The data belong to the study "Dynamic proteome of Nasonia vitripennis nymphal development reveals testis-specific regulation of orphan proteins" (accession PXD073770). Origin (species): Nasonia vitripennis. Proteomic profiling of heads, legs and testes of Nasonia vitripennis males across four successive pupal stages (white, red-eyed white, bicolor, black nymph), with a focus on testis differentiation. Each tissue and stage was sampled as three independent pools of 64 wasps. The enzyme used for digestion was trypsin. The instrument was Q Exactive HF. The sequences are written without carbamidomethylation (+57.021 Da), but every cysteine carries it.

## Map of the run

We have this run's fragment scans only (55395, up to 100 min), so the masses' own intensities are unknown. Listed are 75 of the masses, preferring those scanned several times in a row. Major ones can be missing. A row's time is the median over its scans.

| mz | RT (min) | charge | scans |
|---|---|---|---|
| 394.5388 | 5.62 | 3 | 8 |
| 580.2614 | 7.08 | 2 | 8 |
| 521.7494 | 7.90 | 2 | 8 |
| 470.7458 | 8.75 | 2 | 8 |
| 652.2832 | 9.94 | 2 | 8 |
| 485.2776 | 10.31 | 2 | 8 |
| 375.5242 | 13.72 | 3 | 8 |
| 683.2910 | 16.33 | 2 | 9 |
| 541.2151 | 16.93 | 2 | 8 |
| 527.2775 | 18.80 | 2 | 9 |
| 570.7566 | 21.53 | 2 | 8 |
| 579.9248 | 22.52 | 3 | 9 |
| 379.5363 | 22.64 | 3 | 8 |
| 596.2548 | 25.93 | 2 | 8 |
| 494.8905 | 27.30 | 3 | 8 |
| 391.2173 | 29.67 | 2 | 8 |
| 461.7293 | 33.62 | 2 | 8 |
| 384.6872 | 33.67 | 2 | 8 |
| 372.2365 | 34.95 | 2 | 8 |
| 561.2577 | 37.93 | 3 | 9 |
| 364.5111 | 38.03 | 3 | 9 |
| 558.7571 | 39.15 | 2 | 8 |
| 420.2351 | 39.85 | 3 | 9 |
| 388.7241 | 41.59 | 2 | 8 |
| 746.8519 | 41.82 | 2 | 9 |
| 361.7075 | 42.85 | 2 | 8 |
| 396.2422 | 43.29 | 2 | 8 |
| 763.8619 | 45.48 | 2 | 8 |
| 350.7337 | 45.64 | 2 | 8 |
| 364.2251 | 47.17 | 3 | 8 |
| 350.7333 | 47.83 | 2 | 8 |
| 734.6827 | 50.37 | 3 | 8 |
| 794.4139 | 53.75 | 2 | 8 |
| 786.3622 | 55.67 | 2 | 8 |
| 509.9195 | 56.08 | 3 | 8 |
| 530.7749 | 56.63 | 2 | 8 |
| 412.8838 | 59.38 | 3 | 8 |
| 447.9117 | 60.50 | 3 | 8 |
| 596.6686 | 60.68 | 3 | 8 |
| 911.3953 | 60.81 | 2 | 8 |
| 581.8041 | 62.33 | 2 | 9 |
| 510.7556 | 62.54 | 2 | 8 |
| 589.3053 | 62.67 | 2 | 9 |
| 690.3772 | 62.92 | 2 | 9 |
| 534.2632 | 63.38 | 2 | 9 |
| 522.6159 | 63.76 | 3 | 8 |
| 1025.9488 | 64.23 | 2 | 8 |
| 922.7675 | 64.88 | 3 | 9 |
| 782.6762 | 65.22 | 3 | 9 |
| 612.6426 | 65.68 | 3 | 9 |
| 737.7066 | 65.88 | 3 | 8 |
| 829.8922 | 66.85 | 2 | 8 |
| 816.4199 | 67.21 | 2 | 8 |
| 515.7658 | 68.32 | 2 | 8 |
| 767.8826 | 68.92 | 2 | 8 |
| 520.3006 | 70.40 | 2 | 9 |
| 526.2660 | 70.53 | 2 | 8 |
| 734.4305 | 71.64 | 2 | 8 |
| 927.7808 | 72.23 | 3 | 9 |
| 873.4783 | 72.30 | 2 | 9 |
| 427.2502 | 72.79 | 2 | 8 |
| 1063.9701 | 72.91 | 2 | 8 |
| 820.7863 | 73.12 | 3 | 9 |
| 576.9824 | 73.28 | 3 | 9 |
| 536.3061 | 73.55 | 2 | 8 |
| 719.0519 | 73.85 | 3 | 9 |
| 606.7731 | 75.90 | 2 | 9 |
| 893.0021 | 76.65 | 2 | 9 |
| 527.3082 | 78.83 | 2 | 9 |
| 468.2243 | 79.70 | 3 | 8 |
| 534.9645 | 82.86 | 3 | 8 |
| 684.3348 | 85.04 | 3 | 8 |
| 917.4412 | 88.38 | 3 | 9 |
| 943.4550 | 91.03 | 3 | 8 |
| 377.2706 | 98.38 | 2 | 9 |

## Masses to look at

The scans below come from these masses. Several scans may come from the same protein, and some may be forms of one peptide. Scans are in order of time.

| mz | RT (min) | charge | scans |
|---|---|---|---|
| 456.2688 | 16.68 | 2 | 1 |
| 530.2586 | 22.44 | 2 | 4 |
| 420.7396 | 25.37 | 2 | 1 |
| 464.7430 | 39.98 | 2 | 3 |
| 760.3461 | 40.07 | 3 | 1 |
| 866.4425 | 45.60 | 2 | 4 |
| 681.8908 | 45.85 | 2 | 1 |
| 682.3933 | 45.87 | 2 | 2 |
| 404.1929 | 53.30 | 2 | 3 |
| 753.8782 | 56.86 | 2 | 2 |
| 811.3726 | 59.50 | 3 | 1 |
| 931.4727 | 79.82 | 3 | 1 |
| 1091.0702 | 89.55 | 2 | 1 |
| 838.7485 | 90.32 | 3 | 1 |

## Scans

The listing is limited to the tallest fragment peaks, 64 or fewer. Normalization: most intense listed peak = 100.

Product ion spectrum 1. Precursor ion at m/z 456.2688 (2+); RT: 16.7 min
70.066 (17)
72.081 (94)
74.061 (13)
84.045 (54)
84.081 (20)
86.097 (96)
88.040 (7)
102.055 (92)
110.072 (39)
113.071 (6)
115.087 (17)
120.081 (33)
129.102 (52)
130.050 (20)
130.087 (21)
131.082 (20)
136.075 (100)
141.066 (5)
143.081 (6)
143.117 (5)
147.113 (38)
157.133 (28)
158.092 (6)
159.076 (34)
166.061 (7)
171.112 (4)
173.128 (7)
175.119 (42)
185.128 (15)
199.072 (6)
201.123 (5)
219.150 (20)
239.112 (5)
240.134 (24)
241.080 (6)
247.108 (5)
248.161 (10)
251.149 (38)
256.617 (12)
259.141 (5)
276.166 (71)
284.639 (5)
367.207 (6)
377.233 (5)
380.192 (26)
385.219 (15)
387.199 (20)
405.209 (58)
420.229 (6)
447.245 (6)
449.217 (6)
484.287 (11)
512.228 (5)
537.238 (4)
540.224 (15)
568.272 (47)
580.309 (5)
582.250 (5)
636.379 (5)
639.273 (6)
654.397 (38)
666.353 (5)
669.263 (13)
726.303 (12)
Top hit: GTVGLVHTK - very strong, 99%
Source protein: RING-CH-type domain-containing protein (100678102, A0A7M7GDQ5)
Assigned peaks:
86.097	immonium L/I
72.081	immonium V
129.102	y1-18
110.072	immonium H
654.397	y6
147.113	y1
159.076	b2
240.134	b3-18
130.087	y1-17
131.082	a2
84.081	immonium K-17
385.219	y3
74.061	immonium T
484.287	y4
248.161	y2
367.207	y3-18
141.066	b2-18
377.233	y7^2+
636.379	y6-18
Further peaks fit a co-eluting peptide: IHECEEYETR (3+), giving y1 175.119, b2 251.149, y2 276.166, b3 380.192, y3 405.209, b4 540.224, y4 568.272, b5 669.263

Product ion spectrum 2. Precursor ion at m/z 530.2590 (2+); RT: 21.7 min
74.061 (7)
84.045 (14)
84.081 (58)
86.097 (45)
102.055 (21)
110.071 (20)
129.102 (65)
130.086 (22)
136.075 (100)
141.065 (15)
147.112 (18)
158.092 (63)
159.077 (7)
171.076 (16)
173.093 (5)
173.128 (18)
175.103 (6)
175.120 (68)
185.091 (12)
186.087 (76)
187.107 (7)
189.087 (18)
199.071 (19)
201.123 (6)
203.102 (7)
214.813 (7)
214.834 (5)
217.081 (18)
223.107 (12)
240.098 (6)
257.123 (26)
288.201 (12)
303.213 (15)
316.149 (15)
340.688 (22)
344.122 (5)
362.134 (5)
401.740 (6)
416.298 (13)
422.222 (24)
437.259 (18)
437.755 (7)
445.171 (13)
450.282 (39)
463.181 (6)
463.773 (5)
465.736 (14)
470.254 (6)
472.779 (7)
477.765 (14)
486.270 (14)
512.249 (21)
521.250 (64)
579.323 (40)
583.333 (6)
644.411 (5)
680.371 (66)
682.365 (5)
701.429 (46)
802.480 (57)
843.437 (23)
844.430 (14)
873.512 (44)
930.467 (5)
Top hit: ESYTEFKR - very strong, 99%
Source protein: E2 ubiquitin-conjugating enzyme (100120247, A0A7M7G8N2)
Assigned peaks:
136.075	immonium Y
175.120	y1
680.371	y5
521.250	p-18^2+
158.092	y1-17
84.081	immonium K-17
579.323	y4
450.282	y3
422.222	y6^2+
843.437	y6
340.688	y5^2+
102.055	a1
199.071	b2-18
189.087	a2
217.081	b2
303.213	y2
84.045	immonium E-18
465.736	y7^2+
74.061	immonium T
463.181	b4-18
362.134	b3-18
930.467	y7
Further peaks fit a co-eluting peptide: NAATGLDIKR (2+), giving b2 186.087, b3 257.123, y3 416.298, y5 644.411, y6 701.429, y7 802.480, y8 873.512

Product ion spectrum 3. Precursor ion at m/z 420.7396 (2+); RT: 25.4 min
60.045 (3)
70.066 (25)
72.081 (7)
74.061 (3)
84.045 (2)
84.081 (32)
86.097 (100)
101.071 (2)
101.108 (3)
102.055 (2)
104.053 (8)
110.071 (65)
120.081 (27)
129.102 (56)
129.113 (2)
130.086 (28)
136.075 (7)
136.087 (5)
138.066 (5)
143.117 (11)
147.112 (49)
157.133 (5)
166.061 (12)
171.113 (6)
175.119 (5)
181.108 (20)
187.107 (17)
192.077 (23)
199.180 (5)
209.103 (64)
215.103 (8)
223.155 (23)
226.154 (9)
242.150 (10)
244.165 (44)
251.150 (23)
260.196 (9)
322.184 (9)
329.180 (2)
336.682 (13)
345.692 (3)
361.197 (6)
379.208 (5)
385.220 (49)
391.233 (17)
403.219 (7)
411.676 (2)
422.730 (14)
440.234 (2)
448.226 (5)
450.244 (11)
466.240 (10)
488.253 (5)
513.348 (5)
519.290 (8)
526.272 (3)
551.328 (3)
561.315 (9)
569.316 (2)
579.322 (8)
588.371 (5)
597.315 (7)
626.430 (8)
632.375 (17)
Top hit: AHLQFPK - very strong, 99%
Source protein: E2 ubiquitin-conjugating enzyme (100120247, A0A7M7G8N2)
Assigned peaks:
86.097	immonium L/I
110.071	immonium H
209.103	b2
129.102	y1-18
385.220	y6^2+
147.112	y1
244.165	y2
84.081	immonium K-17
130.086	y1-17
120.081	immonium F
70.066	immonium P
181.108	a2
391.233	y3
632.375	y5
450.244	b4
242.150	LQ internal
226.154	y2-18
322.184	b3
519.290	y4
597.315	b5
101.108	immonium K
526.272	HLQF internal
84.045	immonium Q-17
569.316	a5
101.071	immonium Q
Further peaks fit a co-eluting peptide: HLQSLLK (2+), giving b2 251.150, y2 260.196, b3 379.208, b4 466.240, b5 579.322, y5 588.371

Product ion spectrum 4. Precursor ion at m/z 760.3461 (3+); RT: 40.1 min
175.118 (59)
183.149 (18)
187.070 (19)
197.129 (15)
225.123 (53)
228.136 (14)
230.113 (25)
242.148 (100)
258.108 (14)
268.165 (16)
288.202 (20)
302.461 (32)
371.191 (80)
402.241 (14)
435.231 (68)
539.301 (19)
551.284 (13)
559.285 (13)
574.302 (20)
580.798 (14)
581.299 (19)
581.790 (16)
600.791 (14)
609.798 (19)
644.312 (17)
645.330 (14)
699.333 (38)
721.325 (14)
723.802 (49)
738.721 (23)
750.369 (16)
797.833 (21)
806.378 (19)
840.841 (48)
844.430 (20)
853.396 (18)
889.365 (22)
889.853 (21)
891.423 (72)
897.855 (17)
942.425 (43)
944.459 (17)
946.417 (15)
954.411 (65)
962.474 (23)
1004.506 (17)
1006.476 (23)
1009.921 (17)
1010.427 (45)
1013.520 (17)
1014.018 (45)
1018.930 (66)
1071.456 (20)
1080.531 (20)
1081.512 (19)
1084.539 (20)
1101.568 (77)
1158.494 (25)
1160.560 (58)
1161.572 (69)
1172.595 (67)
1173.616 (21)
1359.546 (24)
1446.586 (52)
Top hit: IQELNSFSSNSENECHNLR as its M+1 isotope - very strong, 99%
Source protein: GRIP domain-containing protein (A0A7M7LLF4)
Assigned peaks:
242.148	b2
371.191	b3
1018.930	y17^2+
954.411	y16^2+
175.118	y1
225.123	b2-17
1446.586	y12
723.802	y12^2+
840.841	y14^2+
1010.427	y17-17^2+
942.425	y7
699.333	y5
230.113	QE-28 internal
1158.494	y9
1359.546	y11
1006.476	b9
889.365	y15-17^2+
288.202	y2
1071.456	y8
581.299	b5-17
539.301	y4
1009.921	y17-18^2+
897.855	y15^2+
258.108	QE internal
402.241	y3

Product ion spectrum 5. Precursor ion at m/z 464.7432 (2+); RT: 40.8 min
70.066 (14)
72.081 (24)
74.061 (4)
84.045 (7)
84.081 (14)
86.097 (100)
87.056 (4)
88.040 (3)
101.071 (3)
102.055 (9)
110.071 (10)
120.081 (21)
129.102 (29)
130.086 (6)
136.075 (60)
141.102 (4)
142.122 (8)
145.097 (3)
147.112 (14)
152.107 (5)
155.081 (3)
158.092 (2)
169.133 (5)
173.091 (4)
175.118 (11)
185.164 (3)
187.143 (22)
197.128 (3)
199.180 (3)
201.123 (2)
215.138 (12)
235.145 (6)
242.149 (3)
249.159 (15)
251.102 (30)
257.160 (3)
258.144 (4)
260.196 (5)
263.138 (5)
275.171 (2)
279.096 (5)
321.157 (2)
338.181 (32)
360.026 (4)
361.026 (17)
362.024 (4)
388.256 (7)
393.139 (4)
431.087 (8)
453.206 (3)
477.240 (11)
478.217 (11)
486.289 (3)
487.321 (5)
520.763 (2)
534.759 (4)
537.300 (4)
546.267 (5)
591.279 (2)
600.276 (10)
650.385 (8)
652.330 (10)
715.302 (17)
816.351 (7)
Top hit: DYYVIQK - strong, 90%
Source protein: Tubulin glycylase 3A (A0A7M7G3T0)
Assigned peaks:
86.097	immonium L/I
136.075	immonium Y
251.102	a2
129.102	y1-18
72.081	immonium V
147.112	y1
84.081	immonium K-17
650.385	y5
84.045	immonium Q-17
388.256	y3
235.145	YV-28 internal
130.086	y1-17
263.138	YV internal
487.321	y4
279.096	b2
258.144	y2-17
101.071	immonium Q
257.160	y2-18
88.040	a1
242.149	IQ internal
275.171	y2
Further peaks fit a co-eluting peptide: LTDFDYR (2+), giving y1 175.118, b2 215.138, y2 338.181, y3 453.206, y4 600.276, y5 715.302, y6 816.351

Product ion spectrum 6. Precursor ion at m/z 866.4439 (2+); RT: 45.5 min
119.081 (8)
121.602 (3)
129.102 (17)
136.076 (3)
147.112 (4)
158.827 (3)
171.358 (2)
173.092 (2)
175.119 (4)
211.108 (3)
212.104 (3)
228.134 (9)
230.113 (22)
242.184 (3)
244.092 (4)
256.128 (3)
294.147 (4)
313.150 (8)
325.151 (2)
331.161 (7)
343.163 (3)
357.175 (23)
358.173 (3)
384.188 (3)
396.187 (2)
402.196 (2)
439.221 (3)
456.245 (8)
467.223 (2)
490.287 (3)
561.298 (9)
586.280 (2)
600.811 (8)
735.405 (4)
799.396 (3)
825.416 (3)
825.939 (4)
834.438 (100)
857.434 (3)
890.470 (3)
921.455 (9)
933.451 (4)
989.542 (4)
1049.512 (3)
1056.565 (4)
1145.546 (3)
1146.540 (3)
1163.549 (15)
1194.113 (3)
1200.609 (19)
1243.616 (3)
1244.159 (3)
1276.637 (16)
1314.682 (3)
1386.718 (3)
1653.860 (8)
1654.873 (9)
Top hit: LNEVLNQSQSELTEK - very strong, 99%
Source protein: GRIP domain-containing protein (A0A7M7LLF4)
Assigned peaks:
357.175	b3
129.102	y1-18
1276.637	y11
1163.549	y10
921.455	y8
228.134	b2
456.245	b4
147.112	y1
343.163	NEV internal
1049.512	y9
211.108	b2-17
439.221	b4-17
490.287	y4
1146.540	y10-18 iso1
857.434	p-18^2+
1145.546	y10-18
325.151	NEV-18 internal

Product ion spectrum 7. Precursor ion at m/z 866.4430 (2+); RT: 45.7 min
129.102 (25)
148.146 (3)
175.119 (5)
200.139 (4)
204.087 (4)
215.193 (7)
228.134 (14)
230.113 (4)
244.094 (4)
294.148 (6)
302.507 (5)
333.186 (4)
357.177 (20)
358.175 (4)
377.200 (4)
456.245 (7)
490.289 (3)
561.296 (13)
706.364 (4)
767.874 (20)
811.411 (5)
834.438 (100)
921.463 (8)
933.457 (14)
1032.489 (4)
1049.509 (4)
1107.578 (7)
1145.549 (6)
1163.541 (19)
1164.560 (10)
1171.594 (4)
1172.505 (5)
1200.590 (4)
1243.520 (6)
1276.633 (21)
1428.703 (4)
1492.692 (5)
Same precursor as scan 6 and at about the same time. The peaks in common include scan 6's b2, b3, b4, y4, y8, y9, y10 and y11.
Top hit: LNEVLNQSQSELTEK - very strong, 99%
Source protein: GRIP domain-containing protein (A0A7M7LLF4)
Assigned peaks:
129.102	y1-18
1276.633	y11
357.177	b3
1163.541	y10
228.134	b2
921.463	y8
456.245	b4
1145.549	y10-18
377.200	y3
1049.509	y9
1032.489	y9-17
200.139	a2
706.364	y6
490.289	y4

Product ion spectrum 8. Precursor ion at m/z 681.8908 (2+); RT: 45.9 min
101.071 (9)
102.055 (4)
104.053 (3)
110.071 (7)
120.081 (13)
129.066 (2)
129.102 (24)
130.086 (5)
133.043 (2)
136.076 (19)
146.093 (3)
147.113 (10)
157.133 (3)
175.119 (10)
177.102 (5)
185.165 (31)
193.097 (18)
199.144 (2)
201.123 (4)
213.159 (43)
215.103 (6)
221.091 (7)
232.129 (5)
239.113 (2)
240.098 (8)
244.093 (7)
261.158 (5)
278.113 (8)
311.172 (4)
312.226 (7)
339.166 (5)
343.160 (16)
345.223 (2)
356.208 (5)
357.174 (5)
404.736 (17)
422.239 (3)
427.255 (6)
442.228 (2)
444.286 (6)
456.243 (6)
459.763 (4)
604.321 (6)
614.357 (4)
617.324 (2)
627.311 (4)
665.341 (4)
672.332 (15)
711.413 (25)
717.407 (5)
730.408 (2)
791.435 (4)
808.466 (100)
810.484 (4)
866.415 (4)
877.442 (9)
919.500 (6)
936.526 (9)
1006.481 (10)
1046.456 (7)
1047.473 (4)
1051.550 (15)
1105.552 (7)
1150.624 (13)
Top hit: IVVDQPPPTQLR - very strong, 99%
Source protein: Tubulin glycylase 3A (A0A7M7G3T0)
Assigned peaks:
808.466	y7
213.159	b2
185.165	a2
711.413	y6
404.736	y7^2+
343.160	VDQ internal
1051.550	y9
1150.624	y10
175.119	y1
101.071	immonium Q
936.526	y8
244.093	DQ internal
312.226	b3
919.500	y8-17
215.103	VD internal
427.255	b4
356.208	y6^2+
614.357	y5
459.763	y8-18^2+
791.435	y7-17
199.144	VV internal
442.228	VVDQ internal

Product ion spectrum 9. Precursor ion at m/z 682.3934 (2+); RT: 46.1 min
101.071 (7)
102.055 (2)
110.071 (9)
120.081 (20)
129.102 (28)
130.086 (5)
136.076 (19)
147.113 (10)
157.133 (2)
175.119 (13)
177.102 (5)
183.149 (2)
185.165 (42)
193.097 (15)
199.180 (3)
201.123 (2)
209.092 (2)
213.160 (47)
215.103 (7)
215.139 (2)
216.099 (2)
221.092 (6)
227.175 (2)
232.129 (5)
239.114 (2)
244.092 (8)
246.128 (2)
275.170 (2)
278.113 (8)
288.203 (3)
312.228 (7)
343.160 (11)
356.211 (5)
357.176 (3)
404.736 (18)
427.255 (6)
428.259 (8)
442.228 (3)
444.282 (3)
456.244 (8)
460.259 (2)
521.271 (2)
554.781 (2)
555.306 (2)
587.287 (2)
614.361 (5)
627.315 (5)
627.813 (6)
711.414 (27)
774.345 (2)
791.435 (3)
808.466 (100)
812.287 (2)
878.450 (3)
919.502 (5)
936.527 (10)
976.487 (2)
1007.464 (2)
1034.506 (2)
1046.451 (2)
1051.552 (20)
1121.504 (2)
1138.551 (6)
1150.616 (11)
Top hit: IVVDQPPPTQLR as its M+1 isotope - very strong, 99%
Source protein: Tubulin glycylase 3A (A0A7M7G3T0)
Assigned peaks:
808.466	y7
213.160	b2
185.165	a2
711.414	y6
1051.552	y9
404.736	y7^2+
175.119	y1
343.160	VDQ internal
1150.616	y10
936.527	y8
244.092	DQ internal
215.103	VD internal
312.228	b3
101.071	immonium Q
427.255	b4
356.211	y6^2+
614.361	y5
919.502	y8-17
288.203	y2
442.228	VVDQ internal
791.435	y7-17
216.099	DQ-28 internal
521.271	PPPTQ internal

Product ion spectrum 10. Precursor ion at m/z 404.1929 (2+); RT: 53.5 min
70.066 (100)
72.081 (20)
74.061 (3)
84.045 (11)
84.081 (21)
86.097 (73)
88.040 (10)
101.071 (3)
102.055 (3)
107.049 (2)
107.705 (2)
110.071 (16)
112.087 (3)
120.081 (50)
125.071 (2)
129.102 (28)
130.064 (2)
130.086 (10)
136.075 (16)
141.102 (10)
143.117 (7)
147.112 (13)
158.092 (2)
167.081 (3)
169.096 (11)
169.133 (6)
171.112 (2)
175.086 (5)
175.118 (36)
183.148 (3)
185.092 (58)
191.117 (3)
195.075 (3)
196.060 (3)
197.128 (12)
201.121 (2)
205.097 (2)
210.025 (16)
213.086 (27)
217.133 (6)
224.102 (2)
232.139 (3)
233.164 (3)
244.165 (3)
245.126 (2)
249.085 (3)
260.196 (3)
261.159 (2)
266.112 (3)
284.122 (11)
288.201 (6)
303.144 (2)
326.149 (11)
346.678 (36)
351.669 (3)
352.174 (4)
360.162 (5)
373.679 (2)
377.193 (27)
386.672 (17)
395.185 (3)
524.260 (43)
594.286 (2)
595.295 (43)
Top hit: no reliable match

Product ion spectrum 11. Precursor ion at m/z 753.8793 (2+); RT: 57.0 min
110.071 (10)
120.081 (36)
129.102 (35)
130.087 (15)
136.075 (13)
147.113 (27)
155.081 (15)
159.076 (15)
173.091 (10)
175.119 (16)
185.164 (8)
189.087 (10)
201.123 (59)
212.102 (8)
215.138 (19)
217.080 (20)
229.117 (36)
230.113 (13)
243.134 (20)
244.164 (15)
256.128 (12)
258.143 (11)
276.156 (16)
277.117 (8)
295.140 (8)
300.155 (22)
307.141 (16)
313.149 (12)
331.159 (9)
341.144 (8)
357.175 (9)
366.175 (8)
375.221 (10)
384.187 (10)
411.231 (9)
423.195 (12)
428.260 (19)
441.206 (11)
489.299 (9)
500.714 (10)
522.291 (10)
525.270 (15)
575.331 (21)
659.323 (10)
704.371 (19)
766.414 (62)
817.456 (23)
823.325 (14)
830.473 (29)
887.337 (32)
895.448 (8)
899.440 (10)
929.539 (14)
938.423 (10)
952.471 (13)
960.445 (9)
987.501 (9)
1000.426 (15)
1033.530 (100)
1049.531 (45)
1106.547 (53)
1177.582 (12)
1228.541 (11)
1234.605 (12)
Top hit: ISEGKCAISDAVEK - weak, 60%
Source protein: GRIP domain-containing protein (A0A7M7LLF4), if the peptide is right
Assigned peaks:
201.123	b2
129.102	y1-18
147.113	y1
276.156	y2
130.087	y1-17
1177.582	y11
258.143	y2-18
375.221	y3

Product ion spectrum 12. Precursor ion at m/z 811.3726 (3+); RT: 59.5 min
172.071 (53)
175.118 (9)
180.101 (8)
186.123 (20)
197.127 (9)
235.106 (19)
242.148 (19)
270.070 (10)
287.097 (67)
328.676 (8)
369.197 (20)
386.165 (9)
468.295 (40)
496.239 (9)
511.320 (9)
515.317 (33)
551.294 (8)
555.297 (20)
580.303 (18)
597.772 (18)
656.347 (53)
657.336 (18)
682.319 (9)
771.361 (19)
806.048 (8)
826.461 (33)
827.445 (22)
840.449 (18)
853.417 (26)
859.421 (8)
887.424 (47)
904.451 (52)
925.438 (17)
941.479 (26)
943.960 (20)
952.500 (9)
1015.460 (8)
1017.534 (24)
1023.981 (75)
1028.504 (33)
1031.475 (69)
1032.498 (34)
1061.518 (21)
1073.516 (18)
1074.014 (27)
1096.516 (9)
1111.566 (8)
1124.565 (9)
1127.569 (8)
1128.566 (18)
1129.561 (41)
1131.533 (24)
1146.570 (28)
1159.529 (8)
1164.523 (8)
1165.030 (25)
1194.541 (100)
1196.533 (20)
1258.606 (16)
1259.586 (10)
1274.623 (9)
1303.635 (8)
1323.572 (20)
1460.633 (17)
Top hit: NGDVCISILHEPGDDKWGYEK - strong, 90%
Source protein: E2 ubiquitin-conjugating enzyme (100120247, A0A7M7G8N2)
Assigned peaks:
1194.541	y10
1023.981	y17^2+
287.097	b3
172.071	b2
887.424	y15^2+
1074.014	y18^2+ iso1
943.960	y16^2+
1323.572	y11
1073.516	y18^2+
597.772	y10^2+
925.438	y7
1460.633	y12
270.070	b3-17
682.319	y5
496.239	y4
386.165	b4
1015.460	y17-17^2+
1159.529	y20^2+

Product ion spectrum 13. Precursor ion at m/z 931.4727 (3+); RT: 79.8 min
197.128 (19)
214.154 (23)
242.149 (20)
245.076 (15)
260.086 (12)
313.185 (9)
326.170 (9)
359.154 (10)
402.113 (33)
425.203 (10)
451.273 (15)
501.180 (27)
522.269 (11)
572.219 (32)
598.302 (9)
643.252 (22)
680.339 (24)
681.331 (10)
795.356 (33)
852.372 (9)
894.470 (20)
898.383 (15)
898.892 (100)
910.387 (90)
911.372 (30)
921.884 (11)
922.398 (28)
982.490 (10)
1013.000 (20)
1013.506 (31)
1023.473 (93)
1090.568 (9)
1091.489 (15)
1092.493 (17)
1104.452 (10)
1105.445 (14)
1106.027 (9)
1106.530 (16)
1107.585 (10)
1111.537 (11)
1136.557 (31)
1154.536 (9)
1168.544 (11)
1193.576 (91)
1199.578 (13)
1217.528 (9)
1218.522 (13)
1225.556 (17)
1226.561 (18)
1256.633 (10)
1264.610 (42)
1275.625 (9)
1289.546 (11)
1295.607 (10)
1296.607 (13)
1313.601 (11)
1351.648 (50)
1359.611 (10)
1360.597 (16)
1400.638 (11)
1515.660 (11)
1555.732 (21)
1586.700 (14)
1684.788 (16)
Top hit: QLAELNKNPVEGFSAGLIDDNDIYR as its M+1 isotope - very strong, 98%
Source protein: E2 ubiquitin-conjugating enzyme (100120247, A0A7M7G8N2)
Assigned peaks:
1023.473	y8
1193.576	y10
910.387	y7
1351.648	y12
1264.610	y11
795.356	y6
1136.557	y9
680.339	y5
214.154	a2
1555.732	y14
894.470	b8-17
242.149	b2
197.128	PV internal
1684.788	y15
425.203	b4-17
326.170	PVE internal
313.185	b3
1275.625	y23^2+

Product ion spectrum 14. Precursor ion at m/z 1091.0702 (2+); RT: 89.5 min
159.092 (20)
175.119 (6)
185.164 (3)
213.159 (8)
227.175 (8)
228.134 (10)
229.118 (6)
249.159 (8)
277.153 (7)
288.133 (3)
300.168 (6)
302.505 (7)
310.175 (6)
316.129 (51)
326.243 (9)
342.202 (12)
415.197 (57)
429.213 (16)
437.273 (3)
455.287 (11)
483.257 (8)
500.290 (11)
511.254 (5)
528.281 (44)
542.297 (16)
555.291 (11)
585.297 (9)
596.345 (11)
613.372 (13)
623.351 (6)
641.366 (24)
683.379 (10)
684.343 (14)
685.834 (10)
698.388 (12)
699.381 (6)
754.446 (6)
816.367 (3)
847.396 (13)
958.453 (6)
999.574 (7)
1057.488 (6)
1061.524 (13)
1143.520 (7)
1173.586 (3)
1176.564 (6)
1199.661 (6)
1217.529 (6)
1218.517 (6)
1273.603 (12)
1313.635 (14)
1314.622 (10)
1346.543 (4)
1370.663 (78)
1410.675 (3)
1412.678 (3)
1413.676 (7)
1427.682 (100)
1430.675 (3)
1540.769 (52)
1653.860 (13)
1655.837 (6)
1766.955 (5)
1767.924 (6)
Top hit: WEVLIIGPPDTLYEGGFFK - very strong, 99%
Source protein: E2 ubiquitin-conjugating enzyme (100120247, A0A7M7G8N2)
Assigned peaks:
1427.682	y13
1370.663	y12
415.197	b3
1540.769	y14
316.129	b2
528.281	b4
641.366	b5
159.092	immonium W
847.396	y7
1061.524	y9
1653.860	y15
613.372	a5
342.202	EVL internal
1273.603	y11
455.287	EVLI internal
555.291	y5
685.834	y12^2+
326.243	VLI internal
213.159	VL internal
227.175	LI internal
277.153	y2-17
229.118	EV internal
754.446	b6
1176.564	y10
623.351	b5-18
185.164	VL-28 internal
288.133	a2

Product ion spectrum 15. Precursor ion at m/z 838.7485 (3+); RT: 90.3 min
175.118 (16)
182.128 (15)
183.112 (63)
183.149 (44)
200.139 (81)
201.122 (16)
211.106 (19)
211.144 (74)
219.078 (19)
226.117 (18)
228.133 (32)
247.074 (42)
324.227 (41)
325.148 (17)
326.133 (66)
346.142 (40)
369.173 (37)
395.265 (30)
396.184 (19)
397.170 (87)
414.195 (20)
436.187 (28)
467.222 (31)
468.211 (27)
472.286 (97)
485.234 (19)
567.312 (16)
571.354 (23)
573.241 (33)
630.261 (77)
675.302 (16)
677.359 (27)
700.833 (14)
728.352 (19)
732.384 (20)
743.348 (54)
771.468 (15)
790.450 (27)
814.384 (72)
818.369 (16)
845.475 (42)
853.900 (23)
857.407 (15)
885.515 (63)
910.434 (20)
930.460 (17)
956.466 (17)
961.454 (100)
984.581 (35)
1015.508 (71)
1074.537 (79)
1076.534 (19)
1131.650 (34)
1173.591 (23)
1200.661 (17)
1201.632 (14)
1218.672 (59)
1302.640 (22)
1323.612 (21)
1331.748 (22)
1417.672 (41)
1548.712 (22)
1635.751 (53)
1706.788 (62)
Top hit: QVDAAPLIASMDEVLFALGHCEK - very strong, 99%
Source protein: Tubulin glycylase 3A (A0A7M7G3T0)
Assigned peaks:
961.454	y8
397.170	b4-17
200.139	a2
1074.537	y9
630.261	y5
211.144	PL internal
814.384	y7
1015.508	y18^2+
326.133	b3-17
1706.788	y15
743.348	y6
1635.751	y14
183.149	PL-28 internal
247.074	MD internal
324.227	PLI internal
1417.672	y12
573.241	y4
228.133	b2
467.222	b5-18
395.265	APLI internal
436.187	y3
790.450	b8-18
677.359	b7-18
468.211	b5-17
1173.591	y10
853.900	y15^2+
1302.640	y11
1548.712	y13
1323.612	b13-18
414.195	b4
910.434	y16^2+
211.106	b2-17
485.234	b5
219.078	SM internal
396.184	b4-18
325.148	b3-18
818.369	y14^2+
700.833	y12-17^2+

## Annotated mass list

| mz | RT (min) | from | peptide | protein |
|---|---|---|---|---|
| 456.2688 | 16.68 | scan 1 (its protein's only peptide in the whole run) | GTVGLVHTK | RING-CH-type domain-containing protein (A0A7M7GDQ5) (rests on one peptide) |
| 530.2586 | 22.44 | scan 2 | ESYTEFKR | E2 ubiquitin-conjugating enzyme (A0A7M7G8N2) |
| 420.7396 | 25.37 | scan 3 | AHLQFPK | E2 ubiquitin-conjugating enzyme (A0A7M7G8N2) |
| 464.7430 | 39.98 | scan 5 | DYYVIQK | Tubulin glycylase 3A (A0A7M7G3T0) |
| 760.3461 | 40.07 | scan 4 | IQELNSFSSNSENECHNLR as its M+1 isotope | GRIP domain-containing protein (A0A7M7LLF4) |
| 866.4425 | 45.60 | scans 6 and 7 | LNEVLNQSQSELTEK | GRIP domain-containing protein (A0A7M7LLF4) |
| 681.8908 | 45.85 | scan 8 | IVVDQPPPTQLR | Tubulin glycylase 3A (A0A7M7G3T0) |
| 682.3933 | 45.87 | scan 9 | IVVDQPPPTQLR as its M+1 isotope | Tubulin glycylase 3A (A0A7M7G3T0) |
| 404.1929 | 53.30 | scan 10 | unlabelled | - |
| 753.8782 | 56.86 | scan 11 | ISEGKCAISDAVEK (uncertain) | GRIP domain-containing protein (A0A7M7LLF4), if the peptide is right |
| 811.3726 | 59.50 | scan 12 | NGDVCISILHEPGDDKWGYEK | E2 ubiquitin-conjugating enzyme (A0A7M7G8N2) |
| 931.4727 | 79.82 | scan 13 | QLAELNKNPVEGFSAGLIDDNDIYR as its M+1 isotope | E2 ubiquitin-conjugating enzyme (A0A7M7G8N2) |
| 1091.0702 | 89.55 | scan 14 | WEVLIIGPPDTLYEGGFFK | E2 ubiquitin-conjugating enzyme (A0A7M7G8N2) |
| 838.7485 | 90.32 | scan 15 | QVDAAPLIASMDEVLFALGHCEK | Tubulin glycylase 3A (A0A7M7G3T0) |

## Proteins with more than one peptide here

- Scans 2, 3, 12, 13 and 14: 5 peptides of E2 ubiquitin-conjugating enzyme (100120247, A0A7M7G8N2). These scans cover residues 13-63, 86-106 and 147-154 of its 168 residues.
- Scans 4, 6 and 7: 2 peptides of GRIP domain-containing protein (A0A7M7LLF4). These scans cover residues 1077-1091 and 1224-1242 of its 1643 residues. Scan 11 may belong here too.
- Scans 5, 8, 9 and 15: 3 peptides of Tubulin glycylase 3A (A0A7M7G3T0). These scans cover residues 222-244, 346-352 and 522-533 of its 567 residues.